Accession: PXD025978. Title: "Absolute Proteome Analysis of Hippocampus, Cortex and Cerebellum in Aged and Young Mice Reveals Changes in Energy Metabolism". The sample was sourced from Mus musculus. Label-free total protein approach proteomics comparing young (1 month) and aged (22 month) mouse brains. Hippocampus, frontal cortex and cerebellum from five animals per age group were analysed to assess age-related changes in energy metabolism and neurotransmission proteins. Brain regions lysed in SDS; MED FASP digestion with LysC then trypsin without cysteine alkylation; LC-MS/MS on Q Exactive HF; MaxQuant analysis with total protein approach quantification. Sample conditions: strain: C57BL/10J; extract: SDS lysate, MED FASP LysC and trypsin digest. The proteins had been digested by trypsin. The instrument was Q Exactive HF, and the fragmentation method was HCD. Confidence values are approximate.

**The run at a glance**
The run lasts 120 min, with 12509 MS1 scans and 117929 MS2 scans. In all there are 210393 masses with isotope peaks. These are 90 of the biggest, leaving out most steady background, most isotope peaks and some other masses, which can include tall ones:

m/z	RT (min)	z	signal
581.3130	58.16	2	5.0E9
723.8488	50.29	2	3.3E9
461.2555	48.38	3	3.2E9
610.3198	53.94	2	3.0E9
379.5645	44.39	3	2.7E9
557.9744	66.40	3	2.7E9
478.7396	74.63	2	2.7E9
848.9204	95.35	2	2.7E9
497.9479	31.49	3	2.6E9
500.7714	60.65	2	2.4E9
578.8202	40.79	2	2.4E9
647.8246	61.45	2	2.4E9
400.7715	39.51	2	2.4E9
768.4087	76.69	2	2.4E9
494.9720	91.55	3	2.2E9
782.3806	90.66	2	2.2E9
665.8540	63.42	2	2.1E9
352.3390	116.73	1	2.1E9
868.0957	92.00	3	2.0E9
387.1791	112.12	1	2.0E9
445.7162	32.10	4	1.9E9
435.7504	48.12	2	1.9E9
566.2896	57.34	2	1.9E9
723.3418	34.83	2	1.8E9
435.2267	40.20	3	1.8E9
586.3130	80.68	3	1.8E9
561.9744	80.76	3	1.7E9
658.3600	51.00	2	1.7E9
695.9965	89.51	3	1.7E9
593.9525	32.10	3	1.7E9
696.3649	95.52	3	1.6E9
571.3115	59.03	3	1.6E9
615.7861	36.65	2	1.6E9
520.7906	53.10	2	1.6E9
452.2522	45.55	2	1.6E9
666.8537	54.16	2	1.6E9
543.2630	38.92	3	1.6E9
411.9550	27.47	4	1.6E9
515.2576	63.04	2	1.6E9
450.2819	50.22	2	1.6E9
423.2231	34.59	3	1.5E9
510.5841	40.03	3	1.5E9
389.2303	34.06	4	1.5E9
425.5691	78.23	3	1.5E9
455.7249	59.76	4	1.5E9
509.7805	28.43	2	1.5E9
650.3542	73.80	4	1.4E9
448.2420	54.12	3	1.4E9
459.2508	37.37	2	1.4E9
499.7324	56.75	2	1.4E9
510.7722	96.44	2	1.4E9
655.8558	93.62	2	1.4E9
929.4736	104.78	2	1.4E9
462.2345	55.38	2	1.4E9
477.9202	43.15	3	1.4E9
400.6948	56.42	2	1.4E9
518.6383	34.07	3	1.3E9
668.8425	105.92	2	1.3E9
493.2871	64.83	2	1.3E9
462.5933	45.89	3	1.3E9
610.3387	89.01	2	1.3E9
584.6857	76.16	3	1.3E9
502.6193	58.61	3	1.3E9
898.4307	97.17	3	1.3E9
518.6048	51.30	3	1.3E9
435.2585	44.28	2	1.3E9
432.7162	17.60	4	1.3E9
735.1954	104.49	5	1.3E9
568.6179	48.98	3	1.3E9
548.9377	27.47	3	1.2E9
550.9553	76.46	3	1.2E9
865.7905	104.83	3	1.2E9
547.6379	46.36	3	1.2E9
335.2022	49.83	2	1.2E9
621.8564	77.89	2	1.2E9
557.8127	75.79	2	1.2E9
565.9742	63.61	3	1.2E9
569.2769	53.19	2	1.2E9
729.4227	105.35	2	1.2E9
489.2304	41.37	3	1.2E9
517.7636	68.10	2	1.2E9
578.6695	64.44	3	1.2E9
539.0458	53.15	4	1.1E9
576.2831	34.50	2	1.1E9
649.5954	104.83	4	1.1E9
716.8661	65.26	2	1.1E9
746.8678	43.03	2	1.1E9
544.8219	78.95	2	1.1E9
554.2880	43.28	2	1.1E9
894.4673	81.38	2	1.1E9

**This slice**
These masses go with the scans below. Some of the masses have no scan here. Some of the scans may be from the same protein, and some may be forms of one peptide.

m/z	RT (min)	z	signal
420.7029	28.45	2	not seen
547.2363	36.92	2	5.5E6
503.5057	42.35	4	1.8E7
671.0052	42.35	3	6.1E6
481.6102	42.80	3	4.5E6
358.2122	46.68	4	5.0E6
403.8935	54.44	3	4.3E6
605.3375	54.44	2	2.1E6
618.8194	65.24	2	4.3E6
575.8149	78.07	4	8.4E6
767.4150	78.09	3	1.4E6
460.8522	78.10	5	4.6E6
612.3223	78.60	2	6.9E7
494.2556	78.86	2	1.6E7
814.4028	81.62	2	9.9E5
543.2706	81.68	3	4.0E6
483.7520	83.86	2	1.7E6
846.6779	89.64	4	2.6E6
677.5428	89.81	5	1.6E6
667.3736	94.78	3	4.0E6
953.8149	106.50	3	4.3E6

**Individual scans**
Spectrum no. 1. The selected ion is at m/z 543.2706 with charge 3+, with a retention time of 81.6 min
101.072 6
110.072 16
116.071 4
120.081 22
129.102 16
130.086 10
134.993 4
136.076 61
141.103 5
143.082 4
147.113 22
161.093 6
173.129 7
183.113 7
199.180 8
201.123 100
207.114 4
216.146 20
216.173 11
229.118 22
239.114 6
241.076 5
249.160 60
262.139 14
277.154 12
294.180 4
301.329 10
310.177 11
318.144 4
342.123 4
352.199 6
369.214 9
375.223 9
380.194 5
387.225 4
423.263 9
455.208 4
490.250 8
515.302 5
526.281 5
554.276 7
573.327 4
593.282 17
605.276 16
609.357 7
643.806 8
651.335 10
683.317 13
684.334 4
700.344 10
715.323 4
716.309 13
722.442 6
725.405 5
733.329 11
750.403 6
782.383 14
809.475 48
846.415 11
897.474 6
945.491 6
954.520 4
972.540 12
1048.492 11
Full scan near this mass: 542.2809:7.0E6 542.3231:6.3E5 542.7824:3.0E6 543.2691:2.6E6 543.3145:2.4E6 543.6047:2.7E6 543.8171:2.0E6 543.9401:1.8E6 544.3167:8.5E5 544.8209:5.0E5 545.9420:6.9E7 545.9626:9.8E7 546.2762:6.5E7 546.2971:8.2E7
Interpreted peaks: 147.113 is y1; 262.139 is y2; 375.223 is y3; 490.250 is y4; 605.276 is y5; 733.329 is y6; 846.415 is y7; 945.491 is y8; 1048.492 is y9; 593.282 is y10²⁺; 643.806 is y11²⁺; 700.344 is y12²⁺; 229.118 is b2; 683.317 is b6; 782.383 is b7; 129.102 is y1-H2O; 130.086 is y1-NH3; 715.323 is y6-H2O; 716.309 is y6-NH3; 201.123 is a2; 239.114 is internal-TH; 241.076 is internal-HC; 342.123 is internal-THC; 352.199 is internal-LTH; 455.208 is internal-LTHC; 101.072 is immonium Q; 110.072 is immonium H
Match: DLLTHCVIQDDLDK
Confidence: high
Also possible: none close
Protein: Acyl-coenzyme A thioesterase 11 (Acot11, Q8VHQ9)

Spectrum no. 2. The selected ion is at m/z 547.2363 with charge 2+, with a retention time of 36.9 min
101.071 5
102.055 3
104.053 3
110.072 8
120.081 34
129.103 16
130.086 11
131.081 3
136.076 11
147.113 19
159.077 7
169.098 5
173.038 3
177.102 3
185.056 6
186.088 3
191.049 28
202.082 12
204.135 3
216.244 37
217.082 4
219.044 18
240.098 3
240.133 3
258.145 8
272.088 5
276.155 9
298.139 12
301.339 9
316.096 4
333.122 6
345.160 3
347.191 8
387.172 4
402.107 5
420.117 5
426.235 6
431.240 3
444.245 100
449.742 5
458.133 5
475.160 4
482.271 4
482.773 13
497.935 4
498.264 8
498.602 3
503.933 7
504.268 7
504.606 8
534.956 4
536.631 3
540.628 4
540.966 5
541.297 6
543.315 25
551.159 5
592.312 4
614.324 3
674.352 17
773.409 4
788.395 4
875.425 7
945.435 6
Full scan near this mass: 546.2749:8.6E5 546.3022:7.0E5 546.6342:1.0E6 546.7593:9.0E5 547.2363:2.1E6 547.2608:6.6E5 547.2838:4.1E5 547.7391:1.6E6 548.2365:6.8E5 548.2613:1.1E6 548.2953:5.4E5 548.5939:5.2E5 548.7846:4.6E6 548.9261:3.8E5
Interpreted peaks: 147.113 is y1; 276.155 is y2; 347.191 is y3; 444.245 is y4; 543.315 is y5; 674.352 is y6; 788.395 is y7; 875.425 is y8; 219.044 is b2; 420.117 is b4; 551.159 is b5; 129.103 is y1-H2O; 130.086 is y1-NH3; 258.145 is y2-H2O; 426.235 is y4-H2O; 402.107 is b4-H2O; 191.049 is a2; 169.098 is internal-PA; 202.082 is internal-SN; 298.139 is internal-PAE; 333.122 is internal-SNM; 345.160 is internal-NMV; 102.055 is immonium E; 104.053 is immonium M
Match: DCSNMVPAEK
Confidence: high
Also possible: none close
Protein: Acyl-coenzyme A thioesterase 11 (Acot11, Q8VHQ9)

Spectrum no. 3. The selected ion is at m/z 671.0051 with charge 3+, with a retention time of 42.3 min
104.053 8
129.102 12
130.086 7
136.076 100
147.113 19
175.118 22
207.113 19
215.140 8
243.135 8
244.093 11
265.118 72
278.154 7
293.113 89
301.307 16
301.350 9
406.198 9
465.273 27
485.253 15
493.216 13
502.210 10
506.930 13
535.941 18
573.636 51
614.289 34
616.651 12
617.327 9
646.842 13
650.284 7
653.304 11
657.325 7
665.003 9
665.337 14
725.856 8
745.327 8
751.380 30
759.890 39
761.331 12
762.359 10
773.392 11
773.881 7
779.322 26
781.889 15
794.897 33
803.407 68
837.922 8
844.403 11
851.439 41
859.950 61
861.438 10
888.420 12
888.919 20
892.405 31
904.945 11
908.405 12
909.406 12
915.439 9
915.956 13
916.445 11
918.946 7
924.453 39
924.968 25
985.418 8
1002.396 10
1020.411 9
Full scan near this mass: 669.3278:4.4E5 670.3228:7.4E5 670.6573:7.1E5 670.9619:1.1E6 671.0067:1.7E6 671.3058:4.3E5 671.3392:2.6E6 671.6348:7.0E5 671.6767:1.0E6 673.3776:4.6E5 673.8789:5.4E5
Interpreted peaks: 175.118 is y1; 465.273 is y7²⁺; 646.842 is y10²⁺; 759.890 is y12²⁺; 803.407 is y13²⁺; 535.941 is y13³⁺; 859.950 is y14²⁺; 573.636 is y14³⁺; 616.651 is y15³⁺; 293.113 is b2; 406.198 is b3; 918.946 is b15²⁺; 751.380 is y12-NH3²⁺; 794.897 is y13-NH3²⁺; 851.439 is y14-NH3²⁺; 915.956 is y15-NH3²⁺; 265.118 is a2; 665.003 is prec-H2O³⁺; 215.140 is internal-EI-CO; 243.135 is internal-EI; 136.076 is immonium Y; 665.337 is prec-H2O³⁺ iso1
Match: YEISPEAYERRQNTVR
Confidence: fairly high
Also possible: none close
Protein: Tubulin-folding cofactor B (Tbcb, Q9D1E6)

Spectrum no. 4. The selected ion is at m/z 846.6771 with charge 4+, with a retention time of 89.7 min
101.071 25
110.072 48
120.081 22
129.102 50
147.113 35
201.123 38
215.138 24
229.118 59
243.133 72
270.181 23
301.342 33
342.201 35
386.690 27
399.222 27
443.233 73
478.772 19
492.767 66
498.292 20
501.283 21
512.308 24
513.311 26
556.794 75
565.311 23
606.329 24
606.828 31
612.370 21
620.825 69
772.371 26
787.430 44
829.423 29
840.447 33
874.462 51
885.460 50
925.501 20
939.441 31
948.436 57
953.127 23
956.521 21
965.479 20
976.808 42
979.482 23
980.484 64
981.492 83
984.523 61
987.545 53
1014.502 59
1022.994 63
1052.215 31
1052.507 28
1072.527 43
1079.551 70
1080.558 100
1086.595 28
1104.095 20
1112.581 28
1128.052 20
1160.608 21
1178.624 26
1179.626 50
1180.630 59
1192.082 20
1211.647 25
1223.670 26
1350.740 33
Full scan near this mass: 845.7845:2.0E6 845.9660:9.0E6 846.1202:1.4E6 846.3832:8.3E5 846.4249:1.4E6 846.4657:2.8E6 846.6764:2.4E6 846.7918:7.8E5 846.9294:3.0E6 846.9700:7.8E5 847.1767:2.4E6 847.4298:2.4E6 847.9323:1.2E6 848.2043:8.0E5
Interpreted peaks: 147.113 is y1; 787.430 is y8; 874.462 is y9; 987.545 is y10; 1223.670 is y12; 965.479 is y18²⁺; 1022.994 is y19²⁺; 1072.527 is y20²⁺; 229.118 is b3²⁺; 772.371 is b6; 386.690 is b6²⁺; 885.460 is b7; 443.233 is b7²⁺; 984.523 is b8; 492.767 is b8²⁺; 1112.581 is b9; 556.794 is b9²⁺; 620.825 is b10²⁺; 129.102 is y1-H2O; 1128.052 is y21-NH3²⁺; 1192.082 is y22-NH3²⁺; 342.201 is internal-VEL; 101.071 is immonium Q; 110.072 is immonium H
Match: HYRSVELVQQVDEDDAIYHVISPALSGNTK
Confidence: fairly high
Also possible: none close
Protein: Acyl-coenzyme A thioesterase 11 (Acot11, Q8VHQ9)

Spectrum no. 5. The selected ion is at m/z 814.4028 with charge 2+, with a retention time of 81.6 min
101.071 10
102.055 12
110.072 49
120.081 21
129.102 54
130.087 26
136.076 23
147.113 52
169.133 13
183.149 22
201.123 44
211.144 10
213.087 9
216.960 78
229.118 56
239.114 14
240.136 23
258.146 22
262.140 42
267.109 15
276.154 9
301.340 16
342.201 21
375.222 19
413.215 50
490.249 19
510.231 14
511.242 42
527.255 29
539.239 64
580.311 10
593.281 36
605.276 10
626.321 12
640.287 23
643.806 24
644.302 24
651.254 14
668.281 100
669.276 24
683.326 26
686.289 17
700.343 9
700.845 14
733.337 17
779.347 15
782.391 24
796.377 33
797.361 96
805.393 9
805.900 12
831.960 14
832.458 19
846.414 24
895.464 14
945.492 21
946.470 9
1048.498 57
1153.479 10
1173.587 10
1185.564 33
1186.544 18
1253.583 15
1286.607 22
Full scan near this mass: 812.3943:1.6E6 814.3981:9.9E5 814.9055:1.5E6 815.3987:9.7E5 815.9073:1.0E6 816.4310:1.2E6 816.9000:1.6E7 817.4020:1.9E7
The same neutral mass as scan 1, in a different charge state and at about the same time. The peaks in common include scan 1's y5, y6, y7, y8, y9, y10²⁺, y11²⁺ and y12²⁺.
Interpreted peaks: 147.113 is y1; 262.140 is y2; 375.222 is y3; 490.249 is y4; 605.276 is y5; 733.337 is y6; 846.414 is y7; 945.492 is y8; 1048.498 is y9; 1185.564 is y10; 593.281 is y10²⁺; 1286.607 is y11; 643.806 is y11²⁺; 700.343 is y12²⁺; 229.118 is b2; 342.201 is b3; 580.311 is b5; 683.326 is b6; 782.391 is b7; 895.464 is b8; 1253.583 is b11; 129.102 is y1-H2O; 130.087 is y1-NH3; 201.123 is a2; 805.393 is prec-H2O²⁺; 805.900 is prec-NH3²⁺; 239.114 is internal-TH; 101.071 is immonium Q; 110.072 is immonium H; 644.302 is y11²⁺ iso1; 700.845 is y12²⁺ iso1
Match: DLLTHCVIQDDLDK
Confidence: high
Also possible: none close
Protein: Acyl-coenzyme A thioesterase 11 (Acot11, Q8VHQ9)

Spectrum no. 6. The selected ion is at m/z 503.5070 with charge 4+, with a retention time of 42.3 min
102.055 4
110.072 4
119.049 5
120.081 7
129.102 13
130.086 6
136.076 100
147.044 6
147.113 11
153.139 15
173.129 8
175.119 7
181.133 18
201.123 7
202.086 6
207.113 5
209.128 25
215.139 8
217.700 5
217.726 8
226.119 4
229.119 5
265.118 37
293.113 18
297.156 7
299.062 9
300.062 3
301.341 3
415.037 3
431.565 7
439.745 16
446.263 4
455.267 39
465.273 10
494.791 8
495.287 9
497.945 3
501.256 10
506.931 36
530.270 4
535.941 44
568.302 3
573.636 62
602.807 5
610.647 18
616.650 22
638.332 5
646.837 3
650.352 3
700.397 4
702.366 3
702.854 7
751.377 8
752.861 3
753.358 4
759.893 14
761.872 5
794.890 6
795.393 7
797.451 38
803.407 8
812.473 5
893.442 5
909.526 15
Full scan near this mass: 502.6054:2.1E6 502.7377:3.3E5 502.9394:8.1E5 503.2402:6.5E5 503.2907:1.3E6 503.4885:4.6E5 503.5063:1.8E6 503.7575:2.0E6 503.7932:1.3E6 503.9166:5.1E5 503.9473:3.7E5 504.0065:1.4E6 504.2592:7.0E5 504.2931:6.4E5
The same neutral mass as scan 3, in a different charge state and at about the same time. The peaks in common include scan 3's b2, y1, y7²⁺, y12²⁺, y13²⁺, y13³⁺, y14³⁺ and y15³⁺.
Interpreted peaks: 175.119 is y1; 465.273 is y7²⁺; 431.565 is y10³⁺; 759.893 is y12²⁺; 506.931 is y12³⁺; 803.407 is y13²⁺; 535.941 is y13³⁺; 573.636 is y14³⁺; 616.650 is y15³⁺; 293.113 is b2; 761.872 is b12²⁺; 602.807 is y9-NH3²⁺; 638.332 is y10-NH3²⁺; 702.366 is y11-H2O²⁺; 702.854 is y11-NH3²⁺; 751.377 is y12-NH3²⁺; 794.890 is y13-NH3²⁺; 752.861 is b12-H2O²⁺; 753.358 is b12-NH3²⁺; 265.118 is a2; 173.129 is internal-IS-CO; 201.123 is internal-IS; 102.055 is immonium E; 136.076 is immonium Y; 795.393 is y13-NH3²⁺ iso1
Match: YEISPEAYERRQNTVR
Confidence: fairly high
Also possible: none close
Protein: Tubulin-folding cofactor B (Tbcb, Q9D1E6)

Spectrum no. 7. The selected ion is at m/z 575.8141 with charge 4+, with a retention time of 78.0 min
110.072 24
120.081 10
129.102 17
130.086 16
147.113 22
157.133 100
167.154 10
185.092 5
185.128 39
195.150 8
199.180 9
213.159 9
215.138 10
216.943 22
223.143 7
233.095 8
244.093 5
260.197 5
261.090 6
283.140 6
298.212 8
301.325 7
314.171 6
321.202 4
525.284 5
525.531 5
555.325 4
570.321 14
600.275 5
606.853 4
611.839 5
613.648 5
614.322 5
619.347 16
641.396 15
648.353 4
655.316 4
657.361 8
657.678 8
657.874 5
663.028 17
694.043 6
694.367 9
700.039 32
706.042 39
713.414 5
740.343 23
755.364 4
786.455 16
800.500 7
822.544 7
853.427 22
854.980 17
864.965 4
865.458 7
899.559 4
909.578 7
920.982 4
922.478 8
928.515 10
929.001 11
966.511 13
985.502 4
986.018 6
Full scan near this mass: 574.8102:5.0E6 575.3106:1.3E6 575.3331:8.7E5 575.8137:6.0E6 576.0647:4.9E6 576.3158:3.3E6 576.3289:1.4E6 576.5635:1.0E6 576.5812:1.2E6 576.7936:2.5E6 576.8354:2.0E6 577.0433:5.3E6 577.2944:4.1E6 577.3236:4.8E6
Interpreted peaks: 147.113 is y1; 260.197 is y2; 800.500 is y7; 899.559 is y8; 786.455 is y14²⁺; 854.980 is y15²⁺; 570.321 is y15³⁺; 928.515 is y16²⁺; 619.347 is y16³⁺; 663.028 is y17³⁺; 706.042 is y18³⁺; 185.128 is b2; 314.171 is b3; 129.102 is y1-H2O; 130.086 is y1-NH3; 157.133 is a2; 185.092 is internal-PS; 213.159 is internal-LV; 233.095 is internal-EM-CO; 261.090 is internal-EM; 110.072 is immonium H; 120.081 is immonium F
Match: AIEMFHFRGPSQVGDRLVLK
Confidence: fairly high
Also possible: none close
Protein: Acyl-coenzyme A thioesterase 11 (Acot11, Q8VHQ9)

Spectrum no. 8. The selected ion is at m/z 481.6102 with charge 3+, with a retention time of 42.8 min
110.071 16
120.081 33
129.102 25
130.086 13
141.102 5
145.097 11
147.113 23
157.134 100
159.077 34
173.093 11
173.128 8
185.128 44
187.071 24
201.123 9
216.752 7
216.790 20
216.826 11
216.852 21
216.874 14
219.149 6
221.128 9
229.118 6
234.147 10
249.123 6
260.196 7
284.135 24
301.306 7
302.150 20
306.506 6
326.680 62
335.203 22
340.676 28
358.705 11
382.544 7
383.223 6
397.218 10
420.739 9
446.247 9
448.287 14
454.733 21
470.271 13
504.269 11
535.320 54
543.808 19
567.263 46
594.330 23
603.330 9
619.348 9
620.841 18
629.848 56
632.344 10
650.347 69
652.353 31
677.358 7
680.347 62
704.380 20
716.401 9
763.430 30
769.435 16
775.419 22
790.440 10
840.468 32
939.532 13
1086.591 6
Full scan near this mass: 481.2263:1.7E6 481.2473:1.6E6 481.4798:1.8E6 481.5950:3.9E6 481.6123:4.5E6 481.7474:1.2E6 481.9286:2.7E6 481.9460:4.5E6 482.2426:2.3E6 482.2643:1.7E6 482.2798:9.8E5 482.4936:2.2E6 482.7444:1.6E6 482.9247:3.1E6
Interpreted peaks: 147.113 is y1; 234.147 is y2; 769.435 is y6; 840.468 is y7; 420.739 is y7²⁺; 939.532 is y8; 470.271 is y8²⁺; 1086.591 is y9; 543.808 is y9²⁺; 594.330 is y10²⁺; 629.848 is y11²⁺; 185.128 is b2; 129.102 is y1-H2O; 130.086 is y1-NH3; 620.841 is y11-H2O²⁺; 397.218 is b8-H2O²⁺; 157.134 is a2; 110.071 is immonium H; 120.081 is immonium F
Match: ALATFVAHRELSK
Confidence: high
Also possible: none close
Protein: Acyl-coenzyme A thioesterase 11 (Acot11, Q8VHQ9)

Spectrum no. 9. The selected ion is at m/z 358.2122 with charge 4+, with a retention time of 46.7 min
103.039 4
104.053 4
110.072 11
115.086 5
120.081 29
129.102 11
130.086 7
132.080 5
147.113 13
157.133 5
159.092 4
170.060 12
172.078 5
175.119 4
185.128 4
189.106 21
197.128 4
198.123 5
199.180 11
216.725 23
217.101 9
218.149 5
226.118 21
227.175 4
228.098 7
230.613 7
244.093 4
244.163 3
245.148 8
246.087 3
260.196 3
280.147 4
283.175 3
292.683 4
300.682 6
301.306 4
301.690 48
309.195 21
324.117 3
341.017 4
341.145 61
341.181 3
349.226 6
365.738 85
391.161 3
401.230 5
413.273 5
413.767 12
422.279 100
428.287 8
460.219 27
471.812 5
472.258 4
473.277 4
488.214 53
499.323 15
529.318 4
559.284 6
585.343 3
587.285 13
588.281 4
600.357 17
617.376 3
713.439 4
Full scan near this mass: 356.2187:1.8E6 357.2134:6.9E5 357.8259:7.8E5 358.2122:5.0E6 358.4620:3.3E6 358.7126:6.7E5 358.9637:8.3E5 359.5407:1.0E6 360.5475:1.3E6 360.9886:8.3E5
Interpreted peaks: -
Match: unassigned

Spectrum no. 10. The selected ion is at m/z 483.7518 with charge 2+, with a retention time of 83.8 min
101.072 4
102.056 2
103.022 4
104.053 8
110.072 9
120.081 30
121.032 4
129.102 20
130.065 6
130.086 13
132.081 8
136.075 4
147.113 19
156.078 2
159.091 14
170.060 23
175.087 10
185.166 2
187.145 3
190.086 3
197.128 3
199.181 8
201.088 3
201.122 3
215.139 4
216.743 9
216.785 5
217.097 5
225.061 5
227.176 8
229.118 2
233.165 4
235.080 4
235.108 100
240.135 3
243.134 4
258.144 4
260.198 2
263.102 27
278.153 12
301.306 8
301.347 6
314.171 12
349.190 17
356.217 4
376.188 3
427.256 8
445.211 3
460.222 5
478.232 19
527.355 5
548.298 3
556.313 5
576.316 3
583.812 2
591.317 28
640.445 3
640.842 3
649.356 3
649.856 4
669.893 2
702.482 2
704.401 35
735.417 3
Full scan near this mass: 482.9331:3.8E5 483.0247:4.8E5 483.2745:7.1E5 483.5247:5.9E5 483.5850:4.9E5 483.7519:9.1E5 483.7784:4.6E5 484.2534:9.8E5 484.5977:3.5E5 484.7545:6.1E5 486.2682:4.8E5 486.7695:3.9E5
Interpreted peaks: 147.113 is y1; 278.153 is y2; 349.190 is y3; 478.232 is y4; 591.317 is y5; 704.401 is y6; 263.102 is b2; 376.188 is b3; 129.102 is y1-H2O; 130.086 is y1-NH3; 460.222 is y4-H2O; 235.108 is a2; 199.181 is internal-LI-CO; 201.088 is internal-EA; 215.139 is internal-IE-CO; 227.176 is internal-LI; 243.134 is internal-IE; 314.171 is internal-IEA; 356.217 is internal-LIE; 427.256 is internal-LIEA; 445.211 is internal-IEAM; 102.056 is immonium E; 104.053 is immonium M; 120.081 is immonium F
Match: DFLIEAMK
Confidence: high
Also possible: none close
Protein: Kelch-like protein 3 (Klhl3, E0CZ16)

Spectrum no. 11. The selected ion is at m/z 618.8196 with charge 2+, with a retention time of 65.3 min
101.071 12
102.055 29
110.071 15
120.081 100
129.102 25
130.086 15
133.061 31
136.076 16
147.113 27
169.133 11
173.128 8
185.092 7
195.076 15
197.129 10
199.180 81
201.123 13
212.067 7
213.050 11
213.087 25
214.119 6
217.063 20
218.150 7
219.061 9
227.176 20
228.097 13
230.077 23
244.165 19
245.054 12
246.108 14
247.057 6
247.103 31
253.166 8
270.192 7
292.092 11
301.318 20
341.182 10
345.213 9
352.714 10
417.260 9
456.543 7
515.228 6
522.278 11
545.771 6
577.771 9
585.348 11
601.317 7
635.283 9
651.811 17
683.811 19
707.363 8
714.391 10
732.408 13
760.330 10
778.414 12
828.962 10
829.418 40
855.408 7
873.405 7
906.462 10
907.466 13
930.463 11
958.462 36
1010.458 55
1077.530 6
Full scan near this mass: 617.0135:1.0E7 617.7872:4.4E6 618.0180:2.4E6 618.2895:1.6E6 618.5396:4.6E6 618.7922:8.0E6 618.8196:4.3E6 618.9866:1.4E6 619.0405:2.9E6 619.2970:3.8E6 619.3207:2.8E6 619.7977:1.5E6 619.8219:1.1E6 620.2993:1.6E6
Interpreted peaks: 147.113 is y1; 244.165 is y2; 345.213 is y3; 707.363 is y6; 778.414 is y7; 1010.458 is y9; 227.176 is b2; 129.102 is y1-H2O; 130.086 is y1-NH3; 199.180 is a2; 102.055 is immonium E; 120.081 is immonium F
Match: LICEATNFTPK
Confidence: high
Also possible: none close
Protein: Immunoglobulin heavy constant mu (Ighm, P01872)

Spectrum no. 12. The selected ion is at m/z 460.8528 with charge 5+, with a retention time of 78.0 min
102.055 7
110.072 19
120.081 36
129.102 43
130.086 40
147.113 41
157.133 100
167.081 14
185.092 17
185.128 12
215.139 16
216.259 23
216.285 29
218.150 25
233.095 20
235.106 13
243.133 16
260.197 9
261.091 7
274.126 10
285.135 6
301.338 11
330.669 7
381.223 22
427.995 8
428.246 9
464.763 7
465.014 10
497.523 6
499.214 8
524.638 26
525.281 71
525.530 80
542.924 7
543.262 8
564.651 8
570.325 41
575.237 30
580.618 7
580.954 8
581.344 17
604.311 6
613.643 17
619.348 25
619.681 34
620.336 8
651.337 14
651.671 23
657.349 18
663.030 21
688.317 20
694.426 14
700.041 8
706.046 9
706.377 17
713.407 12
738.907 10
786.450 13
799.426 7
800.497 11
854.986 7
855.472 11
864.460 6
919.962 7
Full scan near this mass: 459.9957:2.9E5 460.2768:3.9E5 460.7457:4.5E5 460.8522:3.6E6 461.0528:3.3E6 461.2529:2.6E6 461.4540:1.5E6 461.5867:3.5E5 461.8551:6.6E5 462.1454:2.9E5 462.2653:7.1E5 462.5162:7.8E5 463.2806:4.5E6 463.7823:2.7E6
Same neutral mass as scan 7, at another charge and at about the same time. Shared peaks include that scan's y2, y7, y14²⁺, y15²⁺, y15³⁺, y16³⁺, y17³⁺ and y18³⁺.
Interpreted peaks: 147.113 is y1; 260.197 is y2; 800.497 is y7; 786.450 is y14²⁺; 524.638 is y14³⁺; 854.986 is y15²⁺; 570.325 is y15³⁺; 619.348 is y16³⁺; 663.030 is y17³⁺; 706.046 is y18³⁺; 185.128 is b2; 129.102 is y1-H2O; 130.086 is y1-NH3; 157.133 is a2; 102.055 is immonium E; 110.072 is immonium H; 120.081 is immonium F; 619.681 is y16³⁺ iso1; 706.377 is y18³⁺ iso1
Match: AIEMFHFRGPSQVGDRLVLK
Confidence: fairly high
Also possible: none close
Protein: Acyl-coenzyme A thioesterase 11 (Acot11, Q8VHQ9)

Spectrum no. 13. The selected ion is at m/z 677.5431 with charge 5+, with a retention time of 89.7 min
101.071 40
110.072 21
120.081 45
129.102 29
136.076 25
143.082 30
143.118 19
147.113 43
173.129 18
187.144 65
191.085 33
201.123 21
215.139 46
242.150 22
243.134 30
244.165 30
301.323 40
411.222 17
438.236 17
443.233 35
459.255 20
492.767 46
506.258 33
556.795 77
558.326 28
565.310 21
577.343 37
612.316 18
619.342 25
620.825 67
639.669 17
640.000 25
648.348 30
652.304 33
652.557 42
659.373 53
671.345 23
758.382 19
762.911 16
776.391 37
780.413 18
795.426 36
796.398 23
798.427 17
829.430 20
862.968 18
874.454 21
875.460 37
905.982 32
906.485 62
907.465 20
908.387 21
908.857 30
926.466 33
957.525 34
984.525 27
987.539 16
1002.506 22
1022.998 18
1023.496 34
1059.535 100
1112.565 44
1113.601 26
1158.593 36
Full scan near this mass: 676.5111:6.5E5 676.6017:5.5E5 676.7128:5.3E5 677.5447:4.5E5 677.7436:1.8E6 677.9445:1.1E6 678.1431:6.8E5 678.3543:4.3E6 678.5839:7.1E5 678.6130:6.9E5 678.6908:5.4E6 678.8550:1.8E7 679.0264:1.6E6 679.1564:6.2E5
Same neutral mass as scan 4, in a different charge state and at about the same time. The peaks in common include that scan's b8, b8²⁺, b9²⁺, b10²⁺, y1, y9, y10 and y19²⁺.
Interpreted peaks: 147.113 is y1; 506.258 is y5; 619.342 is y6; 874.454 is y9; 987.539 is y10; 1022.998 is y19²⁺; 443.233 is b7²⁺; 984.525 is b8; 492.767 is b8²⁺; 556.795 is b9²⁺; 620.825 is b10²⁺; 129.102 is y1-H2O; 612.316 is b10-NH3²⁺; 101.071 is immonium Q; 110.072 is immonium H; 136.076 is immonium Y; 1023.496 is y19²⁺ iso1
Match: HYRSVELVQQVDEDDAIYHVISPALSGNTK
Confidence: fairly high
Also possible: none close
Protein: Acyl-coenzyme A thioesterase 11 (Acot11, Q8VHQ9)

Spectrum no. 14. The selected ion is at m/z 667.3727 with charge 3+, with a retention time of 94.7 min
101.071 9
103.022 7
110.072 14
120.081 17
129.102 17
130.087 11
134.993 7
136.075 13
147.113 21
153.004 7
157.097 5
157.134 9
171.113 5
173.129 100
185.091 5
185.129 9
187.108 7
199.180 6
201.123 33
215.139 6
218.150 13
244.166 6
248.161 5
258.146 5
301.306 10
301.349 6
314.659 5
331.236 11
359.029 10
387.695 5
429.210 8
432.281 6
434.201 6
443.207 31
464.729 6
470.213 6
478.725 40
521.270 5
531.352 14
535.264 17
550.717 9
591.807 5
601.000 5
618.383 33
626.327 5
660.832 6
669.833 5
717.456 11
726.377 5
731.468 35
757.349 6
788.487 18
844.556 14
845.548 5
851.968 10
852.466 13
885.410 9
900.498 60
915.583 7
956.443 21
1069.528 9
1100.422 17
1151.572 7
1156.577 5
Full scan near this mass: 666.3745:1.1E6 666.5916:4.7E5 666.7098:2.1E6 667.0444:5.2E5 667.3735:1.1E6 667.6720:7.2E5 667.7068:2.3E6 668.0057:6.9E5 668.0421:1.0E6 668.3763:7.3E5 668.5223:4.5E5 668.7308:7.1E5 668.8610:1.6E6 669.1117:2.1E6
Interpreted peaks: 147.113 is y1; 218.150 is y2; 331.236 is y3; 531.352 is y5; 618.383 is y6; 731.468 is y7; 844.556 is y8; 915.583 is y9; 851.968 is y16²⁺; 900.498 is y17²⁺; 201.123 is b2; 1156.577 is b11; 129.102 is y1-H2O; 130.087 is y1-NH3; 626.327 is b12-H2O²⁺; 726.377 is b14-H2O²⁺; 173.129 is a2; 157.097 is internal-PS-CO; 157.134 is internal-AL-CO; 185.091 is internal-PS; 185.129 is internal-AL; 101.071 is immonium Q; 852.466 is y16²⁺ iso1
Match: SLPSARTDEQALLSSILAK
Confidence: high
Also possible: none close
Protein: Ragulator complex protein LAMTOR1 (Lamtor1, Q9CQ22)

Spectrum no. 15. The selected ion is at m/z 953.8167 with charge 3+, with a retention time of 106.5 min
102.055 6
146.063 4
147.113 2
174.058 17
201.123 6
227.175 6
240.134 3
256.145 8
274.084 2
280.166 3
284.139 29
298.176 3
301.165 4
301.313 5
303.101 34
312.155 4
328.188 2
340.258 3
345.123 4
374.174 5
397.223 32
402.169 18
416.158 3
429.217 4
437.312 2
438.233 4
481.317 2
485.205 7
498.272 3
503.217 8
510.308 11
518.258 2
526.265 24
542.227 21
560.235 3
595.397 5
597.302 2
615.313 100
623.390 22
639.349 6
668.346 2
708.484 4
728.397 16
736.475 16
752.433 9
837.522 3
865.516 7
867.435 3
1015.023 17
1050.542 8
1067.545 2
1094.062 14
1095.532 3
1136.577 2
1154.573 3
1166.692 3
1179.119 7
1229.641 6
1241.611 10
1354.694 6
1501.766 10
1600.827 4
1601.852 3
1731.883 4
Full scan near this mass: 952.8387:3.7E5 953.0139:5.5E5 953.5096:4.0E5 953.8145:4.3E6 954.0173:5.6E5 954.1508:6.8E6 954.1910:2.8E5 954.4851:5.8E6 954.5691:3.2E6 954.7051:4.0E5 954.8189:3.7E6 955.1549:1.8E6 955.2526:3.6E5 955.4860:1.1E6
Interpreted peaks: 147.113 is y1; 867.435 is y7; 1067.545 is y9; 1154.573 is y10; 1241.611 is y11; 1354.694 is y12; 1501.766 is y13; 1600.827 is y14; 1731.883 is y15; 1015.023 is y18²⁺; 1050.542 is y19²⁺; 1094.062 is y20²⁺; 1179.119 is y22²⁺; 1229.641 is y23²⁺; 174.058 is b1; 303.101 is b2; 402.169 is b3; 503.217 is b4; 560.235 is b5; 1136.577 is y10-H2O; 485.205 is b4-H2O; 542.227 is b5-H2O; 146.063 is a1; 374.174 is a3; 280.166 is internal-PTV-H2O; 298.176 is internal-PTV; 429.217 is internal-PTVM; 102.055 is immonium E
Match: (ac)-MEVTGISAPTVMVFISSSLNSFRSEK
Confidence: high
Also possible: none close
Protein: Tubulin-folding cofactor B (Tbcb, Q9D1E6)

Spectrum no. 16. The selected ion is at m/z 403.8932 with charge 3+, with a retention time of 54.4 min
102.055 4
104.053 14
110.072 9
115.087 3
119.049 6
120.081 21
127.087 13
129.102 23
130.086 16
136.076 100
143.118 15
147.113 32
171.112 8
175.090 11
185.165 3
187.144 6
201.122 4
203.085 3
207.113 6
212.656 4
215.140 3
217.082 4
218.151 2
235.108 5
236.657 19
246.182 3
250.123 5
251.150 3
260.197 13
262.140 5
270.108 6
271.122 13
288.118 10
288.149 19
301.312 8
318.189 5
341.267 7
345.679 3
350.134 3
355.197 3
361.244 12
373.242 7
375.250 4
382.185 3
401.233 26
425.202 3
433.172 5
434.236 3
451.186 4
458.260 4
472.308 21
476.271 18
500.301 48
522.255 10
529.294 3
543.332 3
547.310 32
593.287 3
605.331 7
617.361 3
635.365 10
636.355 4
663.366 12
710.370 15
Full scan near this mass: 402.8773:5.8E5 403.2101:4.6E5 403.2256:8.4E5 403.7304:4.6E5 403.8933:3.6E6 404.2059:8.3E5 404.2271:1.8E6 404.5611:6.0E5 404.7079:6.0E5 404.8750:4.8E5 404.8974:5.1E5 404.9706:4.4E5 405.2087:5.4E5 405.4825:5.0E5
Interpreted peaks: 147.113 is y1; 260.197 is y2; 361.244 is y3; 476.271 is y4; 547.310 is y5; 710.370 is y6; 288.149 is b2; 401.233 is b3; 201.122 is b3²⁺; 500.301 is b4; 663.366 is b5; 129.102 is y1-H2O; 130.086 is y1-NH3; 458.260 is y4-H2O; 529.294 is y5-H2O; 271.122 is b2-NH3; 373.242 is a3; 472.308 is a4; 187.144 is internal-TI-CO; 207.113 is internal-YA-CO; 215.140 is internal-TI; 217.082 is internal-DT; 235.108 is internal-YA; 270.108 is internal-ADT-H2O; 288.118 is internal-ADT; 350.134 is internal-YAD; 451.186 is internal-YADT; 104.053 is immonium M; 136.076 is immonium Y
Match: MRLVYADTIK
Confidence: high
Also possible: none close
Protein: Acyl-coenzyme A thioesterase 11 (Acot11, Q8VHQ9)

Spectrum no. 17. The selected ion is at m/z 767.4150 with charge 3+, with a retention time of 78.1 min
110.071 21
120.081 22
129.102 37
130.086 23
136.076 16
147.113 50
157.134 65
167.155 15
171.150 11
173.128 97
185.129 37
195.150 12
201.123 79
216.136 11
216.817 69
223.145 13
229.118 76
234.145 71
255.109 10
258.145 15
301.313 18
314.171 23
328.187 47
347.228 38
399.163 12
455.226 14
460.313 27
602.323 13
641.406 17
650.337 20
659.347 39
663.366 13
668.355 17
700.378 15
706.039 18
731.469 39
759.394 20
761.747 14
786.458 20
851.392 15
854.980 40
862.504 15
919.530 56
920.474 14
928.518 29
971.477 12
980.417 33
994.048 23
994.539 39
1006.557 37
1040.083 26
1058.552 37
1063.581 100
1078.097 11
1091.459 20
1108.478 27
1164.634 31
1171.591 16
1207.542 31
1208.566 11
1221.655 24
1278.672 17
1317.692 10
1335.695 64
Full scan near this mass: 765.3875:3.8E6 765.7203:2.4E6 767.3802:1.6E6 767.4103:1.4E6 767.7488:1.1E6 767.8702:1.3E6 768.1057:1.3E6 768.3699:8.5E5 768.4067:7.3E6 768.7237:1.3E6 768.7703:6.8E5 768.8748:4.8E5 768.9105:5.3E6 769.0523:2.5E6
Same neutral mass as scan 7, in a different charge state and at about the same time. Shared peaks include that scan's b2, b3, y1, y14²⁺, y15²⁺, y16²⁺ and y18³⁺.
Interpreted peaks: 147.113 is y1; 786.458 is y14²⁺; 854.980 is y15²⁺; 928.518 is y16²⁺; 994.048 is y17²⁺; 1058.552 is y18²⁺; 706.039 is y18³⁺; 185.129 is b2; 314.171 is b3; 971.477 is b17²⁺; 129.102 is y1-H2O; 130.086 is y1-NH3; 157.134 is a2; 761.747 is prec-NH3³⁺; 110.071 is immonium H; 120.081 is immonium F
Match: AIEMFHFRGPSQVGDRLVLK
Confidence: fairly high
Also possible: none close
Protein: Acyl-coenzyme A thioesterase 11 (Acot11, Q8VHQ9)

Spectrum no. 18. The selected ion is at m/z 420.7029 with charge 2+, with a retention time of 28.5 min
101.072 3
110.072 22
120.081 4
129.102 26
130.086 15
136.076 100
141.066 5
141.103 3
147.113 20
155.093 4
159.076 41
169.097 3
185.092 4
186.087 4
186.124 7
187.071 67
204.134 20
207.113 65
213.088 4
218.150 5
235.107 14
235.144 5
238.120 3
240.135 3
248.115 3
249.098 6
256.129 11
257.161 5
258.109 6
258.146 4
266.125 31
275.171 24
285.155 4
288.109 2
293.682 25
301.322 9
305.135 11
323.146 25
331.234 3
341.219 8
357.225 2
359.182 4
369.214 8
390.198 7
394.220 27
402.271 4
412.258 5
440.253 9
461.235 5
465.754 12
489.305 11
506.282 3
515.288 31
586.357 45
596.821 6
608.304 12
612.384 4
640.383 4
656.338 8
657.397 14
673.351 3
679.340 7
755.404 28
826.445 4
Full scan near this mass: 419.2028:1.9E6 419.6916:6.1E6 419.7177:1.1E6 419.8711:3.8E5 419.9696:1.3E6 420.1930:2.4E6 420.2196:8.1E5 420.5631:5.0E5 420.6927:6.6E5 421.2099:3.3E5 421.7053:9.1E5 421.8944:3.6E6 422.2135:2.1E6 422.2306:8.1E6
Interpreted peaks: 147.113 is y1; 390.198 is y3; 266.125 is b2; 323.146 is b3; 129.102 is y1-H2O; 130.086 is y1-NH3; 248.115 is b2-H2O; 249.098 is b2-NH3; 305.135 is b3-H2O; 101.072 is immonium Q; 110.072 is immonium H
Match: HQGAGENK
Confidence: fairly high
Also possible: none close
Protein: Solute carrier family 35 member F1 (Slc35f1, Q8BGK5)

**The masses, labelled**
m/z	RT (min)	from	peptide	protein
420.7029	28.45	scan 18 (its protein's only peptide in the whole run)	HQGAGENK	Slc35f1 (rests on one peptide)
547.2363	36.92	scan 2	DCSNMVPAEK	Acot11
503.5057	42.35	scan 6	YEISPEAYERRQNTVR	Tbcb
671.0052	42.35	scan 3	YEISPEAYERRQNTVR	Tbcb
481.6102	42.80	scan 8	ALATFVAHRELSK	Acot11
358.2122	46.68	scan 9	unknown	-
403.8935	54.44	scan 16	MRLVYADTIK	Acot11
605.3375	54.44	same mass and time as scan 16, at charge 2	MRLVYADTIK	Acot11
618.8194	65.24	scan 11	LICEATNFTPK	Ighm
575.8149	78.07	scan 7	AIEMFHFRGPSQVGDRLVLK	Acot11
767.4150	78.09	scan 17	AIEMFHFRGPSQVGDRLVLK	Acot11
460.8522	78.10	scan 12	AIEMFHFRGPSQVGDRLVLK	Acot11
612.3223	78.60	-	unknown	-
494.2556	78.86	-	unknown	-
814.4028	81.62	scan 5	DLLTHCVIQDDLDK	Acot11
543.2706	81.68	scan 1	DLLTHCVIQDDLDK	Acot11
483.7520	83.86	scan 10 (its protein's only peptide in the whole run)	DFLIEAMK	Klhl3 (rests on one peptide)
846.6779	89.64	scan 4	HYRSVELVQQVDEDDAIYHVISPALSGNTK	Acot11
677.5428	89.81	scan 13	HYRSVELVQQVDEDDAIYHVISPALSGNTK	Acot11
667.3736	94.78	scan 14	SLPSARTDEQALLSSILAK	Lamtor1
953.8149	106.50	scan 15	(ac)-MEVTGISAPTVMVFISSSLNSFRSEK	Tbcb

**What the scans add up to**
- Scans 1, 2, 4, 5, 7, 8, 12, 13, 16 and 17: 6 peptides of Acyl-coenzyme A thioesterase 11 (Acot11, Q8VHQ9). These scans cover residues 147-159, 185-218, 267-286 and 455-484 of its 594 residues.
- Scans 3, 6 and 15: 2 peptides of Tubulin-folding cofactor B (Tbcb, Q9D1E6). These scans cover residues 1-26 and 107-122 of its 244 residues.